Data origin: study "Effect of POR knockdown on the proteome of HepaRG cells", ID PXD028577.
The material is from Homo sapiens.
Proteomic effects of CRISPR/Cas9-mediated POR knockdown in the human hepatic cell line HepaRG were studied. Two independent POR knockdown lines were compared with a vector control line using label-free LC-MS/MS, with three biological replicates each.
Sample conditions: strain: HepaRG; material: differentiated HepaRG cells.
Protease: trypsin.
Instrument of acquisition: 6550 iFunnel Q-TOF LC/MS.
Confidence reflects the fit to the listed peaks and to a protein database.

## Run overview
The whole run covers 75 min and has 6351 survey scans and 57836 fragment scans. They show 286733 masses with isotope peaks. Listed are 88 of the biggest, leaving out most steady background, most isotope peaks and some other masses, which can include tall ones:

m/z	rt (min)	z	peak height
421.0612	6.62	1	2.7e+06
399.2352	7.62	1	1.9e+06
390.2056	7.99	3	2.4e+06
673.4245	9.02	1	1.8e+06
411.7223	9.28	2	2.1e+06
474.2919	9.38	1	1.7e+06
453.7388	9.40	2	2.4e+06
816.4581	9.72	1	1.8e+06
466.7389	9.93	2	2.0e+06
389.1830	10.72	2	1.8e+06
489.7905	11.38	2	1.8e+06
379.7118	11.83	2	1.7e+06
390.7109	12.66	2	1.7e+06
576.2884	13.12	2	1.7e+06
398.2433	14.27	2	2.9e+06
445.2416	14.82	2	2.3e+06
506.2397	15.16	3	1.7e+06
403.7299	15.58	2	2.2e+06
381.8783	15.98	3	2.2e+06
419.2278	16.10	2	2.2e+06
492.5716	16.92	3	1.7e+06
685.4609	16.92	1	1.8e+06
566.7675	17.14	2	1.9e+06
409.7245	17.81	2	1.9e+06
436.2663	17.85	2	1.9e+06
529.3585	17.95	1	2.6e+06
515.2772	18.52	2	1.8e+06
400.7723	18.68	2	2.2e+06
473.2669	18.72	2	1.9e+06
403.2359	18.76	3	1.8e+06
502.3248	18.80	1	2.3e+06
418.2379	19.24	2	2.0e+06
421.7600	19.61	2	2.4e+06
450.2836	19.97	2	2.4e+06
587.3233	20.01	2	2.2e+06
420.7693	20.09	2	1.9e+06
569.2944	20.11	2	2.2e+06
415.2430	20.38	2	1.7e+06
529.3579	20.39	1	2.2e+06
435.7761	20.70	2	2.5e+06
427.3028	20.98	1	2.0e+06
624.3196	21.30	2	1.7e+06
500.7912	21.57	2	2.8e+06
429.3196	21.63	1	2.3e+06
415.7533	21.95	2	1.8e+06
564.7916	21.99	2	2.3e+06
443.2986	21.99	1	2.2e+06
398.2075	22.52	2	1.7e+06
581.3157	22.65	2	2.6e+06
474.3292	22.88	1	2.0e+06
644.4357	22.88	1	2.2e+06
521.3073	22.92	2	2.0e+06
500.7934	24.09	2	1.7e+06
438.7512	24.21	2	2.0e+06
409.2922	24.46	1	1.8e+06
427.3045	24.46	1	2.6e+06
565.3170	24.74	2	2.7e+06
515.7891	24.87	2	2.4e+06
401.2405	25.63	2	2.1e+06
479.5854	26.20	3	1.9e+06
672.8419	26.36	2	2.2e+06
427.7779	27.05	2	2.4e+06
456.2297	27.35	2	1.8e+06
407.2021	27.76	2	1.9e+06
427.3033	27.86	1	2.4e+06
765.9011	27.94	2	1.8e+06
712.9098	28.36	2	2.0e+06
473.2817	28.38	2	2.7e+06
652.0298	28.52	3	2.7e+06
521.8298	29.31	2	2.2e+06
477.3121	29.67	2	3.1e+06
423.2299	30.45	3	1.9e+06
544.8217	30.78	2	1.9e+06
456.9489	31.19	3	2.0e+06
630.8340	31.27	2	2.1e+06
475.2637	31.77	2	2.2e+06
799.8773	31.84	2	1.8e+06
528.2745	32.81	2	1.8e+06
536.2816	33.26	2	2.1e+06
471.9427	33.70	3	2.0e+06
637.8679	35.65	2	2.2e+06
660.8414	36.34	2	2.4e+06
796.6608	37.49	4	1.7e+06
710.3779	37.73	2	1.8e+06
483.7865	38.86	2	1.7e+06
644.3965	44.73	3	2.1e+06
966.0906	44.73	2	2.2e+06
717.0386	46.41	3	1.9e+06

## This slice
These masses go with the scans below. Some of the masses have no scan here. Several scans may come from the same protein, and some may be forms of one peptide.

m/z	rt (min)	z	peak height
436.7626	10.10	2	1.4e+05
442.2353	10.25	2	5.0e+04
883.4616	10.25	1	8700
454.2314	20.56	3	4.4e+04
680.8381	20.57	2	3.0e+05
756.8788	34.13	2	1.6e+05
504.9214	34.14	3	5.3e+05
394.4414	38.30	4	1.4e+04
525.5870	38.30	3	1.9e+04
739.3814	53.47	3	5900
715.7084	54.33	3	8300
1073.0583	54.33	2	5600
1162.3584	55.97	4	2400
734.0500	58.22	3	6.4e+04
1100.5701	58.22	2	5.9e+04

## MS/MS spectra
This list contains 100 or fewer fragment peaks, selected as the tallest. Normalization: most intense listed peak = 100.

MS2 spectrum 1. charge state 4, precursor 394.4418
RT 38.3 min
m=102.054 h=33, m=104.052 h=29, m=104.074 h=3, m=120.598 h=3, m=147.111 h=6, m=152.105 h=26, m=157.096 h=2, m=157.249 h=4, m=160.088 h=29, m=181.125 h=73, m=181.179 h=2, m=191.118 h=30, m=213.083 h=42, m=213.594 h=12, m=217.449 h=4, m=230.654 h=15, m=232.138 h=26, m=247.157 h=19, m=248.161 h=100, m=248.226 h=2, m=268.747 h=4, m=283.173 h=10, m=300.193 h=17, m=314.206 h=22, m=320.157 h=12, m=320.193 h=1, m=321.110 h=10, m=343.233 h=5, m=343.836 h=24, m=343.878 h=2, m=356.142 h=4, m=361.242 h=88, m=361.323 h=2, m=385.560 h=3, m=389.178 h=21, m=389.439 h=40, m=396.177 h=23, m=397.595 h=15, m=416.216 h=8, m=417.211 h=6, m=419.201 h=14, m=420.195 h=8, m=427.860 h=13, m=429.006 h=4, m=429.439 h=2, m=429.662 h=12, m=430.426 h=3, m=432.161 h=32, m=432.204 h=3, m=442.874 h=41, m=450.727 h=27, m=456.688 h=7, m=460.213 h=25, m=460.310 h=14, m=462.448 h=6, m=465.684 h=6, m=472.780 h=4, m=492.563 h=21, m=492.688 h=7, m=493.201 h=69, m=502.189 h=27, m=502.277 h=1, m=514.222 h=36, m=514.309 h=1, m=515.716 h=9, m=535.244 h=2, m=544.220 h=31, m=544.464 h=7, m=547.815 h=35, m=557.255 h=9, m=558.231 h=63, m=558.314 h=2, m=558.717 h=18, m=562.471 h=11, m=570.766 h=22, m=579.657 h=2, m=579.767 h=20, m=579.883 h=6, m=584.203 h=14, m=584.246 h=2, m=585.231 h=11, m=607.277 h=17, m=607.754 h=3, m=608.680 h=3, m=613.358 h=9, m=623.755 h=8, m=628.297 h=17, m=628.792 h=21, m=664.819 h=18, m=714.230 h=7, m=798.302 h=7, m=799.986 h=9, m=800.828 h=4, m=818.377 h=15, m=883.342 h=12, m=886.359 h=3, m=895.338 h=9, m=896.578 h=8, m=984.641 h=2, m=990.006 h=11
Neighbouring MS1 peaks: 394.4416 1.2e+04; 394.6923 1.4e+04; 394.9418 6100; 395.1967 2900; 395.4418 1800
Assignment: TFAPEEISAMVLTK + a calcium ion in place of two protons (+37.947 Da) (site open), 90%
Source protein: Endoplasmic reticulum chaperone BiP (HSPA5, P11021)
Interpreted peaks:
* 102.054 = imm E
* 104.052 = imm M
* 147.111 = y1
* 181.125 = y3(2+)
* 230.654 = y4(2+)
* 248.161 = y2
* 314.206 = internal-VLT
* 320.157 = b3
* 343.233 = y3-18
* 361.242 = y3
* 417.211 = b4
* 460.310 = y4
* 570.766 = y10-18(2+)
* 579.767 = y10(2+)
* 584.203 = b5
* 628.297 = y11(2+)
* 628.792 = y11(2+)+i
* 895.338 = b8-18

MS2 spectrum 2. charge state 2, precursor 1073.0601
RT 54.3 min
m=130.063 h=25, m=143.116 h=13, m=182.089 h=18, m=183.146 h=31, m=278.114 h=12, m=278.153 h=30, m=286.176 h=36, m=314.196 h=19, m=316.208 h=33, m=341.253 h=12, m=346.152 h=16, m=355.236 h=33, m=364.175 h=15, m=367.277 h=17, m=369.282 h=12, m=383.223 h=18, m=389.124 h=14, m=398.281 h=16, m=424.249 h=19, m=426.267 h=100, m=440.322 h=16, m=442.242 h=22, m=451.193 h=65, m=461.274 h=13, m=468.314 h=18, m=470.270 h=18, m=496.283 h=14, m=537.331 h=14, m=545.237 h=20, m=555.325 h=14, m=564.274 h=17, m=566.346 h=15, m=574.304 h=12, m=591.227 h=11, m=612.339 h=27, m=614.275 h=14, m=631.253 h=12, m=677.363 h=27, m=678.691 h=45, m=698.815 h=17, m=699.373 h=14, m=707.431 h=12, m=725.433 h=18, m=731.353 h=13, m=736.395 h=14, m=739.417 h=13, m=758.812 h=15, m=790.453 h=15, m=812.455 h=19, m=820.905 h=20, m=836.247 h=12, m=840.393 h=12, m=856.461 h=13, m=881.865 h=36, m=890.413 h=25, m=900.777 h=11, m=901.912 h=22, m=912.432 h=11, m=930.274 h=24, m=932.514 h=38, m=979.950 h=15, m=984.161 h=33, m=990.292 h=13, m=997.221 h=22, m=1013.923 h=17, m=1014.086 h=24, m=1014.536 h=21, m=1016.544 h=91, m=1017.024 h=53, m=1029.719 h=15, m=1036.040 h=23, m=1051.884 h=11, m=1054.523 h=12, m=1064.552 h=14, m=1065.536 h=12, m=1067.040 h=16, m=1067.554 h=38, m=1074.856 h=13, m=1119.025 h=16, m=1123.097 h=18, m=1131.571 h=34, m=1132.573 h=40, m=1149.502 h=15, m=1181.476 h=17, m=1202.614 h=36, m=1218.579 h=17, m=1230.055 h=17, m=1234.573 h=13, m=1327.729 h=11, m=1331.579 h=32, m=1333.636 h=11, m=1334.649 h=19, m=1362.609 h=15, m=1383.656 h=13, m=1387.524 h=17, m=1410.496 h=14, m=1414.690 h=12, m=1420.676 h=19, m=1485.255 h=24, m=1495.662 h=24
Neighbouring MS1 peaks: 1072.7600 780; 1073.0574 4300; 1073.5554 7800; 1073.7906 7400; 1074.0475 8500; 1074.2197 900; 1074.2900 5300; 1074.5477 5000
Assignment: GILAIAWSMADPELLLSC[Carbamidomethyl]GK, 99%
Source protein: Protein transport protein Sec31A (SEC31A, O94979)
Interpreted peaks:
* 143.116 = a2
* 346.152 = y3-18
* 355.236 = b4
* 440.322 = a5
* 442.242 = internal-AIAW
* 451.193 = y4
* 468.314 = b5
* 564.274 = y5
* 677.363 = y6
* 707.431 = b7-18
* 725.433 = b7
* 790.453 = y7
* 812.455 = b8
* 1014.536 = b10
* 1016.544 = y9
* 1036.040 = y19-17(2+)
* 1064.552 = p-17(2+)
* 1131.571 = y10
* 1132.573 = y10+i
* 1202.614 = y11
* 1333.636 = y12
* 1420.676 = y13

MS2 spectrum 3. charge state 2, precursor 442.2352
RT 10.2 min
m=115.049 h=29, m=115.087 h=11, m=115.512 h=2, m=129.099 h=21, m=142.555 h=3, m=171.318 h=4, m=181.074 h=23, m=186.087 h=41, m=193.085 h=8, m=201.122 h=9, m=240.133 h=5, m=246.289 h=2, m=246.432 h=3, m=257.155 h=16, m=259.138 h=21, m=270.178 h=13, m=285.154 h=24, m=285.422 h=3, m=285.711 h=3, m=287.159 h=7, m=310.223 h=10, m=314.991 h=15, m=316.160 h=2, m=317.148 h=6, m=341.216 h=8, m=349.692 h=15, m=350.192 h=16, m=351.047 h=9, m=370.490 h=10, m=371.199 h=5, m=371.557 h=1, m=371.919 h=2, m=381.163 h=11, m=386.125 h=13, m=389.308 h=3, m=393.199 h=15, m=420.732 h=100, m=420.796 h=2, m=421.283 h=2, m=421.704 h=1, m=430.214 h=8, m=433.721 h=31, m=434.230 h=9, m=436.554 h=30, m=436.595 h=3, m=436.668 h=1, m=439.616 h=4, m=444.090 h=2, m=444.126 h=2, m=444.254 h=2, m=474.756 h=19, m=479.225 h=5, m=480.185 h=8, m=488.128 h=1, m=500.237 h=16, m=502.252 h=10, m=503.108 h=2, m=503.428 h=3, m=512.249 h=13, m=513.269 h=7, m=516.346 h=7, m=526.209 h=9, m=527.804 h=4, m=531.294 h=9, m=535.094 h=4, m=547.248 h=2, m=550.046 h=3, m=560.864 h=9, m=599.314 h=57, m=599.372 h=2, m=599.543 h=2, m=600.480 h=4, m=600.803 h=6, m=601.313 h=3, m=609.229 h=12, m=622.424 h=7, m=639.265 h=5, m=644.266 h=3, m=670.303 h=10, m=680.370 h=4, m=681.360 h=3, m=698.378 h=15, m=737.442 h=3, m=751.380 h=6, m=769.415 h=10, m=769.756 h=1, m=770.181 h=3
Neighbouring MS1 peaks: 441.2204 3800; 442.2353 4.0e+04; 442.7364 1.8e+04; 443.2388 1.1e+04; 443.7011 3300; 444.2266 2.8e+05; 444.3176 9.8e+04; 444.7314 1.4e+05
Assignment: [Carbamyl]-AAVVESHK, 85% or other, 15%
Source protein: Glutathione reductase, mitochondrial (GSR, P00390)
Interpreted peaks:
* 115.049 = b1
* 186.087 = b2
* 257.155 = a3
* 270.178 = internal-AVV
* 285.154 = b3
* 349.692 = y6(2+)
* 371.199 = y3
* 433.721 = p-17(2+)
* 500.237 = y4
* 513.269 = b5
* 599.314 = y5
* 680.370 = y6-18
* 681.360 = y6-17
* 698.378 = y6
* 769.415 = y7

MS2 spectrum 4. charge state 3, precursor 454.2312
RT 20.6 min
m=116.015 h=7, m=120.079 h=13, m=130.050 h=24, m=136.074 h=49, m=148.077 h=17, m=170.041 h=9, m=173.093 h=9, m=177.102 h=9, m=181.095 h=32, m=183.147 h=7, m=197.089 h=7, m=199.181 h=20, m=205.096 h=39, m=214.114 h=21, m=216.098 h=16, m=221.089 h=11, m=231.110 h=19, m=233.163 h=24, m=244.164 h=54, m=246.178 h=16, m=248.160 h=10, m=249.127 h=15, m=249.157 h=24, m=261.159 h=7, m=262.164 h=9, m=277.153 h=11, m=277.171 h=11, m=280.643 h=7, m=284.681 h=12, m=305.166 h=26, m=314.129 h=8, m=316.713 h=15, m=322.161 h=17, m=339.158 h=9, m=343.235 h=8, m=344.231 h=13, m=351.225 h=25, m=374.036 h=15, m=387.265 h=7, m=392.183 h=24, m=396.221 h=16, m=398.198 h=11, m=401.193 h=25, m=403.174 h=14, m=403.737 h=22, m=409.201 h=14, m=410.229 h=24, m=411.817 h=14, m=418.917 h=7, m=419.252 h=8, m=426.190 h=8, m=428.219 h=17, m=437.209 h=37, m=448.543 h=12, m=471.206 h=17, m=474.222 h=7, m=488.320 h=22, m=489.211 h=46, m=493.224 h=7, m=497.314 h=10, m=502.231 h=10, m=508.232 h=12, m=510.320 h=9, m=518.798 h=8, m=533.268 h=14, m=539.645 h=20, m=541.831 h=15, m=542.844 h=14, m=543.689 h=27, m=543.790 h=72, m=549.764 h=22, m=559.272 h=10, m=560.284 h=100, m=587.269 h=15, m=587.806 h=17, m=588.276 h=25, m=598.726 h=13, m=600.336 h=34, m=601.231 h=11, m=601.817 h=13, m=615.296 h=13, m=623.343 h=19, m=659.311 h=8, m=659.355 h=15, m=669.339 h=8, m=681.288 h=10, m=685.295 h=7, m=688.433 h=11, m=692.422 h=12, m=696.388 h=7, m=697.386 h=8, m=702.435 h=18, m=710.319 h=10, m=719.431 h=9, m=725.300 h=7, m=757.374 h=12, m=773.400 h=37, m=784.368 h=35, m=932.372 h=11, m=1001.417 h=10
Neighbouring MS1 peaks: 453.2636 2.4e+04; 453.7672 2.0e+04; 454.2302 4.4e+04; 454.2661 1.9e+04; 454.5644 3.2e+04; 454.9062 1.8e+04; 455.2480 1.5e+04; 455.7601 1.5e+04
Assignment: LGGTC[Carbamidomethyl]VNVGC[Carbamidomethyl]VPK, 90%
Source protein: Glutathione reductase, mitochondrial (GSR, P00390)
Interpreted peaks:
* 216.098 = internal-GGT
* 244.164 = y2
* 280.643 = y5(2+)
* 343.235 = y3
* 428.219 = y8-17(2+)
* 471.206 = b5-18
* 489.211 = b5
* 508.232 = y9-17(2+)
* 560.284 = y5
* 587.269 = y11-17(2+)
* 588.276 = b6
* 615.296 = y12-18(2+)
* 659.355 = y6
* 685.295 = b7-17
* 773.400 = y7
* 784.368 = b8-17
* 1001.417 = b10-17

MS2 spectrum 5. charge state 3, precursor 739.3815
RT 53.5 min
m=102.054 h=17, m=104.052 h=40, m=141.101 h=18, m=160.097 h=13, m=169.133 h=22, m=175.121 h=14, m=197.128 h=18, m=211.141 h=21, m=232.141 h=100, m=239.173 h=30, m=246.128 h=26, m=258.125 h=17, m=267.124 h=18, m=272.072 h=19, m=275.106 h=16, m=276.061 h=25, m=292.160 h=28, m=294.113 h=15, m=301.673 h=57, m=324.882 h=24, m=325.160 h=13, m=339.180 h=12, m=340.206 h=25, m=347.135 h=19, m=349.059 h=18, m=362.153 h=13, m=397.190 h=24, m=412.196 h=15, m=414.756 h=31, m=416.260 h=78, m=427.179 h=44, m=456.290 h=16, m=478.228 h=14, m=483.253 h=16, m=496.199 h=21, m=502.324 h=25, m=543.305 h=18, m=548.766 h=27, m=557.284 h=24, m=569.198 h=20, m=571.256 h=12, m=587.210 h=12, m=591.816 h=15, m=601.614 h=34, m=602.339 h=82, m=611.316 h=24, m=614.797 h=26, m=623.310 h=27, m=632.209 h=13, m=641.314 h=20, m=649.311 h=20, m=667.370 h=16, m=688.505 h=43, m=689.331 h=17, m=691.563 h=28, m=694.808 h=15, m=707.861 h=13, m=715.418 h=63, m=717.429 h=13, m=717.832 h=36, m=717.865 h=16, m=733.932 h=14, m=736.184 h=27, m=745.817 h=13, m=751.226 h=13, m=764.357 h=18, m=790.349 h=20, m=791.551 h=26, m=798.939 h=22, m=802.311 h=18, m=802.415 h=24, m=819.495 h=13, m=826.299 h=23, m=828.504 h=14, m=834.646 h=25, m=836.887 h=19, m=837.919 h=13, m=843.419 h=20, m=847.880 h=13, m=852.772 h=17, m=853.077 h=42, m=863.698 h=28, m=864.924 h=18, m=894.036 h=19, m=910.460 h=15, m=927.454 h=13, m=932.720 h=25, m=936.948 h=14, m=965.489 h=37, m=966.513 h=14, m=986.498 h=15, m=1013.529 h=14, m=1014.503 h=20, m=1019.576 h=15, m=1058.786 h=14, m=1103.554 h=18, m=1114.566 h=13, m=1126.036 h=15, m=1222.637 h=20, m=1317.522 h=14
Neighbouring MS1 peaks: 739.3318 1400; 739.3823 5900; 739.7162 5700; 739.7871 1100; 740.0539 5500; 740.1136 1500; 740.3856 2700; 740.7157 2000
Assignment: LPVMTM[Oxidation]IPDVDC[Carbamidomethyl]LLWAIGR, 80% or LPVM[Oxidation]TMIPDVDC[Carbamidomethyl]LLWAIGR, 20%
The peaks do not settle the modification site.
Source protein: Glutathione reductase, mitochondrial (GSR, P00390)
Interpreted peaks for the leading candidate:
* 104.052 = imm M
* 175.121 = y1
* 211.141 = b2
* 232.141 = y2
* 301.673 = y5(2+)
* 414.756 = y7(2+)
* 416.260 = y4
* 427.179 = internal-PDVD
* 587.210 = internal-PDVDC[Carbamidomethyl]
* 602.339 = y5
* 689.331 = b6
* 707.861 = y12(2+)
* 715.418 = y6
* 802.415 = b7
* 828.504 = y7
* 837.919 = y14(2+)
* 986.498 = a9
* 1014.503 = b9
* 1103.554 = y9

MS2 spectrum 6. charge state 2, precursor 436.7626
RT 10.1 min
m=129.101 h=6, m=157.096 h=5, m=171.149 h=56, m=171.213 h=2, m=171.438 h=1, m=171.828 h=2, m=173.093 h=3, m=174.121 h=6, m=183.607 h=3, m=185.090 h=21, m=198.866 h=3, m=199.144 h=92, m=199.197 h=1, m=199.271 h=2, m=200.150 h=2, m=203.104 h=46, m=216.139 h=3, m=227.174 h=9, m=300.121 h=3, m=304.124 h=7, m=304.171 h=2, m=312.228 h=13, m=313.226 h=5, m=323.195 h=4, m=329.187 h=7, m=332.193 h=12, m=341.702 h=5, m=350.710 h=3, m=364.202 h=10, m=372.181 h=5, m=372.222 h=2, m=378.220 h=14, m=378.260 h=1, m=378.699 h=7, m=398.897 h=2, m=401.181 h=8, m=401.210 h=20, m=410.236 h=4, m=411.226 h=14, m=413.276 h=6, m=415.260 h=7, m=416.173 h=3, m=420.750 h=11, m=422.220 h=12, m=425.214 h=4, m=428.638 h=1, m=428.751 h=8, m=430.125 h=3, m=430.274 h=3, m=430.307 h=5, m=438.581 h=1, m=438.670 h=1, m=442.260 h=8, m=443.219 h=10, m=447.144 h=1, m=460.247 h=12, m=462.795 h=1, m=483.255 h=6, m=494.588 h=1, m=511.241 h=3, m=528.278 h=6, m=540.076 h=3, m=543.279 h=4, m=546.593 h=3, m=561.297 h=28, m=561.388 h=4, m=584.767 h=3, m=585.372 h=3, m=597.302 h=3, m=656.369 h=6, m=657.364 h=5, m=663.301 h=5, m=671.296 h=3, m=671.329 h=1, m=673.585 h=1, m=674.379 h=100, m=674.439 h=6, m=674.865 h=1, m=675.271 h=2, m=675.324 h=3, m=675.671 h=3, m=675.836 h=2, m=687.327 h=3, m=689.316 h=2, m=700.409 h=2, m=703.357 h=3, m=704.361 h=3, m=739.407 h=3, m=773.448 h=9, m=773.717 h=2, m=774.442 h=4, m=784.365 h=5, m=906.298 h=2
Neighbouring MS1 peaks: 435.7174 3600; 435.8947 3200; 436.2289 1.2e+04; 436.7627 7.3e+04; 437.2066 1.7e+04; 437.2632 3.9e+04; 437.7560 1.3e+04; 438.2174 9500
Assignment: VVLTQANK, 99%
Source protein: Protein transport protein Sec31A (SEC31A, O94979)
Interpreted peaks:
* 129.101 = y1-18
* 171.149 = a2
* 199.144 = b2
* 312.228 = b3
* 329.187 = y6-17(2+)
* 332.193 = y3
* 378.220 = y7-18(2+)
* 413.276 = b4
* 443.219 = y4-17
* 460.247 = y4
* 543.279 = y5-18
* 561.297 = y5
* 656.369 = y6-18
* 657.364 = y6-17
* 674.379 = y6
* 773.448 = y7

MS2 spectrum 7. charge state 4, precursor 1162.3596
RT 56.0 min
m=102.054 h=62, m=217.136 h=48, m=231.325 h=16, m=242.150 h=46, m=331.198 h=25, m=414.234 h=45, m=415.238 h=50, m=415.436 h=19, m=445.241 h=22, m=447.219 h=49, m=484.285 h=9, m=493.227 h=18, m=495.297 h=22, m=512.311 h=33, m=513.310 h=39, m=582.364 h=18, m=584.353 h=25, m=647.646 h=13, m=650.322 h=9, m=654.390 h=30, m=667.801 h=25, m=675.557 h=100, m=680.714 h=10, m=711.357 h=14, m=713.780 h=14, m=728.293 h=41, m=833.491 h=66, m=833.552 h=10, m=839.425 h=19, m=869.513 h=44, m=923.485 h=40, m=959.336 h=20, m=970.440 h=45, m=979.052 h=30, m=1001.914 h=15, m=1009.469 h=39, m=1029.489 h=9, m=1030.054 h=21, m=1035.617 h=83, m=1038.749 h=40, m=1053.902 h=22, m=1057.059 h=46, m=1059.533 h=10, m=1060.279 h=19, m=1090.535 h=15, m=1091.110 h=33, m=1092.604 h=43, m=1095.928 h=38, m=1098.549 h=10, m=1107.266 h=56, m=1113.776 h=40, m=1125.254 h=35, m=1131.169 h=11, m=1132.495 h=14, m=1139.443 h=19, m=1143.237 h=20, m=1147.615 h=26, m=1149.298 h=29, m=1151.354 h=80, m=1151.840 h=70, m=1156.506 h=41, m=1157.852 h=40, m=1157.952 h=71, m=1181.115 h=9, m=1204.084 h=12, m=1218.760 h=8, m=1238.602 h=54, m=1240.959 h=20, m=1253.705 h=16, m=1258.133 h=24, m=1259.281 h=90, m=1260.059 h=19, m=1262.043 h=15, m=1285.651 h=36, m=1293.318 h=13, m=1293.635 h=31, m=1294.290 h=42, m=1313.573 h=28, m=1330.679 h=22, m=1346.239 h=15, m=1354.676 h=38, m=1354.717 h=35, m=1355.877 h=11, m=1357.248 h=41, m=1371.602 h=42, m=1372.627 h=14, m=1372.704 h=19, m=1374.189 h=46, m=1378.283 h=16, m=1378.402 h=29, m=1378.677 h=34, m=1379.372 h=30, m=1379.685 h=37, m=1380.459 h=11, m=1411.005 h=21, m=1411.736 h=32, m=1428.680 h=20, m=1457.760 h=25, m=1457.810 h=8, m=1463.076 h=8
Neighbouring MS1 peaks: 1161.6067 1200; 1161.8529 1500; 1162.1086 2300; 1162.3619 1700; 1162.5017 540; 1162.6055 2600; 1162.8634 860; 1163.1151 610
Assignment: none found

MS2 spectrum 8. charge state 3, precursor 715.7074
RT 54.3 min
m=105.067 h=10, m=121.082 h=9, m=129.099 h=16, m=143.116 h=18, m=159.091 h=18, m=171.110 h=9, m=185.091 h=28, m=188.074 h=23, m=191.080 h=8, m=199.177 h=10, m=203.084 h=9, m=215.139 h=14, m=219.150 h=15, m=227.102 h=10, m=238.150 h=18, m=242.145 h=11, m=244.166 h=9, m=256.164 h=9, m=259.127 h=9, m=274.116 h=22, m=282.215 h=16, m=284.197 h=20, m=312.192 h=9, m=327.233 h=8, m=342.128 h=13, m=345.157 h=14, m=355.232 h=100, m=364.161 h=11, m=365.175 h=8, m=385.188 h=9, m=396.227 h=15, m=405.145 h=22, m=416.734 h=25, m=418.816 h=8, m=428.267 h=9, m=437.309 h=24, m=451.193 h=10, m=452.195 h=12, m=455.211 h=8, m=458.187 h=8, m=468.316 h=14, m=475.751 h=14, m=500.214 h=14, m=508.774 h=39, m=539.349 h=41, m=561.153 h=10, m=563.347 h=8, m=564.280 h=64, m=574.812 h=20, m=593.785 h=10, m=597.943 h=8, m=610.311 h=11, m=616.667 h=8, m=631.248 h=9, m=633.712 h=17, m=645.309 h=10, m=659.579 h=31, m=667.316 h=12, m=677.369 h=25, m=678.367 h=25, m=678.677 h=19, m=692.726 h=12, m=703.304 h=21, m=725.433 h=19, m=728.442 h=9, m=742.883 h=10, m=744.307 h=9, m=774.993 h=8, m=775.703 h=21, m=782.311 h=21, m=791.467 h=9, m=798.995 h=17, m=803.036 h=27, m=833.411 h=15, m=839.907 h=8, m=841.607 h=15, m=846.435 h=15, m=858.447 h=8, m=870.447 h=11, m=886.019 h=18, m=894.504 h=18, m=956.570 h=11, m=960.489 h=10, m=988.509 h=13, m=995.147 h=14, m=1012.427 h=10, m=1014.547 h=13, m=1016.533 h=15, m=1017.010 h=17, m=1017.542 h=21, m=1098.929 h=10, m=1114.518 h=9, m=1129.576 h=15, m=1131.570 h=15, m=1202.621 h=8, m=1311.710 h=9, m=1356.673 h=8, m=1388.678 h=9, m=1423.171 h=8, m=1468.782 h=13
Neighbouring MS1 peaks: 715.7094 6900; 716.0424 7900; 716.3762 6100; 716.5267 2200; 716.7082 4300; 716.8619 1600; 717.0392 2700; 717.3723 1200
Same neutral mass as scan 2, at another charge and at about the same time. The peaks in common include that scan's b7, b10, y4, y5, y6, y9, y10 and y11.
Assignment: GILAIAWSMADPELLLSC[Carbamidomethyl]GK, 99%
Source protein: Protein transport protein Sec31A (SEC31A, O94979)
Interpreted peaks:
* 143.116 = a2
* 159.091 = imm W
* 171.110 = b2
* 256.164 = internal-AIA
* 284.197 = b3
* 342.128 = internal-DPE
* 345.157 = internal-AWS
* 355.232 = b4
* 364.161 = y3
* 405.145 = internal-SMAD
* 451.193 = y4
* 455.211 = internal-DPEL
* 468.316 = b5
* 508.774 = y9(2+)
* 539.349 = b6
* 564.280 = y5
* 667.316 = y12(2+)
* 677.369 = y6
* 725.433 = b7
* 1014.547 = b10
* 1016.533 = y9
* 1129.576 = b11
* 1131.570 = y10
* 1202.621 = y11

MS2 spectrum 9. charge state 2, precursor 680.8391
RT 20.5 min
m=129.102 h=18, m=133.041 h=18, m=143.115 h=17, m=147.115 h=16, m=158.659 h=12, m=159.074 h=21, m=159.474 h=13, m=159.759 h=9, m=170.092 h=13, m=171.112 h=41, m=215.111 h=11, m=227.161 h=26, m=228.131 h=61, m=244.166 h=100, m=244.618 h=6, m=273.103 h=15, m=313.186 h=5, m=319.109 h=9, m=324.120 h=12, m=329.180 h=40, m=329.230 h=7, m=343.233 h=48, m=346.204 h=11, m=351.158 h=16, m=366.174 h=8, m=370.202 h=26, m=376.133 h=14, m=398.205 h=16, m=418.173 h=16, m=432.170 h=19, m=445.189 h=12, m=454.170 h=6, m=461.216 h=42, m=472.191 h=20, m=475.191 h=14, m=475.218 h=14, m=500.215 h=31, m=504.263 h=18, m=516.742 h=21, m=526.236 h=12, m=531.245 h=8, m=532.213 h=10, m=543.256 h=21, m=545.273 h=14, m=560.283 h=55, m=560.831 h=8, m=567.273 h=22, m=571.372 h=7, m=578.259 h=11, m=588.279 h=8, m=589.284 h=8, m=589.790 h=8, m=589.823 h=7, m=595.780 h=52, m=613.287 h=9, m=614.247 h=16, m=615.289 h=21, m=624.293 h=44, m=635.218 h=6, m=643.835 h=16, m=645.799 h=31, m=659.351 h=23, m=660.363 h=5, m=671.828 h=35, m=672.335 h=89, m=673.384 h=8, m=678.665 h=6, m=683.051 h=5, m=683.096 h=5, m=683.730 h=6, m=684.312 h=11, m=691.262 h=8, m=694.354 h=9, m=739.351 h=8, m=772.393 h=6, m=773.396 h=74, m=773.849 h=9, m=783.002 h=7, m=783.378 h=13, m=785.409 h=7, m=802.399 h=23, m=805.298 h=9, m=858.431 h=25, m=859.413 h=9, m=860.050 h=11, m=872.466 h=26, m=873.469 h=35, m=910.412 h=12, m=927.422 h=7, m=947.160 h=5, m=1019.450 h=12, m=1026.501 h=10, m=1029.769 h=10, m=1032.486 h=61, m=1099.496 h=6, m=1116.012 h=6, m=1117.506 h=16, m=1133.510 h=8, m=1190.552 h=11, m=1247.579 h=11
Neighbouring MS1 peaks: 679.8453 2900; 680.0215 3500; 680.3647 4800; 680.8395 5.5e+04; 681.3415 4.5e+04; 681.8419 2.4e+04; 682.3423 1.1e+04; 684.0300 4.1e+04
Same neutral mass as scan 4, at another charge and at about the same time. Recurring here: that scan's b6, y2, y3, y5, y6 and y7.
Assignment: LGGTC[Carbamidomethyl]VNVGC[Carbamidomethyl]VPK, 99%
Source protein: Glutathione reductase, mitochondrial (GSR, P00390)
Interpreted peaks:
* 129.102 = y1-18
* 133.041 = imm C(cam)
* 143.115 = a2
* 147.115 = y1
* 159.074 = internal-GT
* 171.112 = b2
* 228.131 = b3
* 244.166 = y2
* 313.186 = internal-VNV
* 329.180 = b4
* 343.233 = y3
* 418.173 = internal-GTC[Carbamidomethyl]V
* 475.191 = internal-TC[Carbamidomethyl]VN
* 516.742 = y9(2+)
* 543.256 = y5-17
* 560.283 = y5
* 567.273 = y10(2+)
* 588.279 = b6
* 595.780 = y11(2+)
* 615.289 = y12-18(2+)
* 624.293 = y12(2+)
* 659.351 = y6
* 671.828 = p-18(2+)
* 672.335 = p-17(2+)
* 684.312 = b7-18
* 773.396 = y7
* 783.378 = b8-18
* 872.466 = y8
* 1032.486 = y9
* 1099.496 = b11-18
* 1117.506 = b11
* 1190.552 = y11
* 1247.579 = y12

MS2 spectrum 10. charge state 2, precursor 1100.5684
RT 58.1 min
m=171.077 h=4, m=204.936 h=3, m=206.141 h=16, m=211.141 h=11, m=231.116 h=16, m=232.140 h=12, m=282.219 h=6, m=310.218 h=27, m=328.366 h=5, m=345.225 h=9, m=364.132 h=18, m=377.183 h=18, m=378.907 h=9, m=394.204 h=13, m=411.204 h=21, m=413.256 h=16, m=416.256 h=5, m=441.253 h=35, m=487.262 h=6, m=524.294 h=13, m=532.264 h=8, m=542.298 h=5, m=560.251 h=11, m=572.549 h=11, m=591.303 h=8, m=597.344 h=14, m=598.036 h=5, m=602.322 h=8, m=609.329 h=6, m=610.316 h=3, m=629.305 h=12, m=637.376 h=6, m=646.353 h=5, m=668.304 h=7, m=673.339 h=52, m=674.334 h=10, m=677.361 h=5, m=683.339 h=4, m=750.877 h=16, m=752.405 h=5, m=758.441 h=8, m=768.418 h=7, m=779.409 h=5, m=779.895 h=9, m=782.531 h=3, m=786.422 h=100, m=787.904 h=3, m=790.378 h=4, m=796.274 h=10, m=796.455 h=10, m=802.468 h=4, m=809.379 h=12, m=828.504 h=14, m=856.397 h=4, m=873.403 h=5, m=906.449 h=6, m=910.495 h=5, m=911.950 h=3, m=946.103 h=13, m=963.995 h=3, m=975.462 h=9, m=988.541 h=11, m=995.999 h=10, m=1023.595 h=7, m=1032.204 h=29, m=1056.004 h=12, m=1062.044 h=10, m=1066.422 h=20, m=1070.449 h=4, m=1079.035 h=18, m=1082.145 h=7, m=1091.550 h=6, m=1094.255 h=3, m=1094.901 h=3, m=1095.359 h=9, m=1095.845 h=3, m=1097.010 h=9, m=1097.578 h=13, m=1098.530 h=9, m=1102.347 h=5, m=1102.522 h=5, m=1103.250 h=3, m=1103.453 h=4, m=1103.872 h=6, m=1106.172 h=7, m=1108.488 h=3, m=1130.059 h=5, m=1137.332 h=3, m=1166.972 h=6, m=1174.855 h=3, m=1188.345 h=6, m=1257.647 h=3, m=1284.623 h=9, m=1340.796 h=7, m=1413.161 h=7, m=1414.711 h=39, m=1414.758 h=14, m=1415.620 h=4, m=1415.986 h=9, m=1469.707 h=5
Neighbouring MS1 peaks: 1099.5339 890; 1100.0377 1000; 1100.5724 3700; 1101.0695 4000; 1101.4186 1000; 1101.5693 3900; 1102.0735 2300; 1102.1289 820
Assignment: LPVMTMIPDVDC[Carbamidomethyl]LLWAIGR, 98%
Source protein: Glutathione reductase, mitochondrial (GSR, P00390)
Interpreted peaks:
* 211.141 = b2
* 232.140 = y2
* 282.219 = a3
* 310.218 = b3
* 345.225 = y3
* 364.132 = internal-MTM
* 413.256 = a4
* 416.256 = y4
* 441.253 = b4
* 524.294 = b5-18
* 542.298 = b5
* 673.339 = b6
* 768.418 = b7-18
* 786.422 = b7
* 828.504 = y7
* 988.541 = y8
* 1091.550 = p-18(2+)
* 1097.578 = b10
* 1414.711 = y12

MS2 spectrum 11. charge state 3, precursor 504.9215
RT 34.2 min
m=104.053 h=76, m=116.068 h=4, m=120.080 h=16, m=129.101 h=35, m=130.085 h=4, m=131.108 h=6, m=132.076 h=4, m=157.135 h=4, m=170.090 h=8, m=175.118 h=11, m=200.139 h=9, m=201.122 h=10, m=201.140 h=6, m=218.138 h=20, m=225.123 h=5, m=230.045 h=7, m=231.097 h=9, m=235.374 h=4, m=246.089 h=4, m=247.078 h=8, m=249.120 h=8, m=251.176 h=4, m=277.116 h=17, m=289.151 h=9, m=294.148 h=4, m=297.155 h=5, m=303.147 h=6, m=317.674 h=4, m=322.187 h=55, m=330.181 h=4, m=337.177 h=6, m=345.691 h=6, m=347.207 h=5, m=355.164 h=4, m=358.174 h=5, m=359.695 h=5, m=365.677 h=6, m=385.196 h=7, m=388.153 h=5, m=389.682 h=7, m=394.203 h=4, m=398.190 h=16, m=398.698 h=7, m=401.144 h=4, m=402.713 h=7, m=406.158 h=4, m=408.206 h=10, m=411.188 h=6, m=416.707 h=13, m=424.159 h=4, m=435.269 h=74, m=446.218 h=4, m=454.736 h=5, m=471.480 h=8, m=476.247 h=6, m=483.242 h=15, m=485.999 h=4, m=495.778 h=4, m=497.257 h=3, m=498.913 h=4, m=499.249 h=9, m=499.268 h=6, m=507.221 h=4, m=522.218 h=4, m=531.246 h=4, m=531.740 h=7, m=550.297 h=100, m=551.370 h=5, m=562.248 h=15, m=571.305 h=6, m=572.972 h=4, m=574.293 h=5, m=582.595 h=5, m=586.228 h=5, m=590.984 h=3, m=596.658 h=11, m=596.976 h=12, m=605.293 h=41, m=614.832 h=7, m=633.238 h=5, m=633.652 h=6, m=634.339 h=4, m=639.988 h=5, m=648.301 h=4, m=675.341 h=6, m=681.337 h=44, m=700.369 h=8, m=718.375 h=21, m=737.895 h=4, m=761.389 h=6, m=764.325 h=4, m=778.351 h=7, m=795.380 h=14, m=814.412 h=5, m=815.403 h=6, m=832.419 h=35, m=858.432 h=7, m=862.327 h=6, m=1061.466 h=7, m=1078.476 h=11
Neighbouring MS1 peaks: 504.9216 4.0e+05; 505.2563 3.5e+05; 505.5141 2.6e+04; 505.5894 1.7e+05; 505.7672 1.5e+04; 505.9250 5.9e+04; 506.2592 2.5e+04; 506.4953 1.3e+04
Assignment: AKFEELNMDLFR, 99%
Source protein: Endoplasmic reticulum chaperone BiP (HSPA5, P11021)
Interpreted peaks:
* 104.053 = imm M
* 120.080 = imm F
* 175.118 = y1
* 200.139 = b2
* 218.138 = y3(2+)
* 246.089 = internal-NM
* 277.116 = internal-FE
* 294.148 = b5-18(2+)
* 303.147 = b5(2+)
* 322.187 = y2
* 330.181 = b3-17
* 347.207 = b3
* 359.695 = b6(2+)
* 389.682 = y6-17(2+)
* 398.190 = y6(2+)
* 406.158 = internal-FEE
* 408.206 = b7-17(2+)
* 416.707 = b7(2+)
* 435.269 = y3
* 446.218 = y7-17(2+)
* 454.736 = y7(2+)
* 476.247 = b4
* 498.913 = p-18(3+)
* 499.249 = p-17(3+)
* 550.297 = y4
* 605.293 = b5
* 648.301 = y10-18(2+)
* 681.337 = y5
* 700.369 = b6-18
* 718.375 = b6
* 778.351 = y6-17
* 795.380 = y6
* 814.412 = b7-18
* 815.403 = b7-17
* 832.419 = b7
* 1061.466 = b9-17
* 1078.476 = b9

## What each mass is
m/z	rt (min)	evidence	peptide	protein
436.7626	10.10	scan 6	VVLTQANK	SEC31A
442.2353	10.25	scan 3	[Carbamyl]-AAVVESHK	GSR
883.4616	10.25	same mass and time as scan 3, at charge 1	[Carbamyl]-AAVVESHK	GSR
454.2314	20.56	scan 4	LGGTC[Carbamidomethyl]VNVGC[Carbamidomethyl]VPK	GSR
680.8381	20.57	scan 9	LGGTC[Carbamidomethyl]VNVGC[Carbamidomethyl]VPK	GSR
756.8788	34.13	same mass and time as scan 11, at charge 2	AKFEELNMDLFR	HSPA5
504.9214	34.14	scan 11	AKFEELNMDLFR	HSPA5
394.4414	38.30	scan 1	TFAPEEISAMVLTK with a calcium ion in place of two protons (+37.947 Da); the site is not settled	HSPA5
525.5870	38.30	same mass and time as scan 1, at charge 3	TFAPEEISAMVLTK with a calcium ion in place of two protons (+37.947 Da) (unlocalised)	HSPA5
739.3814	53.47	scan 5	LPVMTM[Oxidation]IPDVDC[Carbamidomethyl]LLWAIGR (site uncertain)	GSR
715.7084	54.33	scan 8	GILAIAWSMADPELLLSC[Carbamidomethyl]GK	SEC31A
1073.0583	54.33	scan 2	GILAIAWSMADPELLLSC[Carbamidomethyl]GK	SEC31A
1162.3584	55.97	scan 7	unassigned	-
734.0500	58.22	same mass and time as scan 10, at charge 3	LPVMTMIPDVDC[Carbamidomethyl]LLWAIGR	GSR
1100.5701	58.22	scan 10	LPVMTMIPDVDC[Carbamidomethyl]LLWAIGR	GSR

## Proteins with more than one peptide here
- Scans 1 and 11: 2 peptides of Endoplasmic reticulum chaperone BiP (HSPA5, P11021). These scans cover residues 139-152 and 325-336 of its 654 residues.
- Scans 2, 6 and 8: 2 peptides of Protein transport protein Sec31A (SEC31A, O94979). These scans cover residues 262-281 and 1210-1217 of its 1220 residues.
- Scans 3, 4, 5, 9 and 10: 3 peptides of Glutathione reductase, mitochondrial (GSR, P00390). These scans cover residues 90-110 and 317-335 of its 522 residues.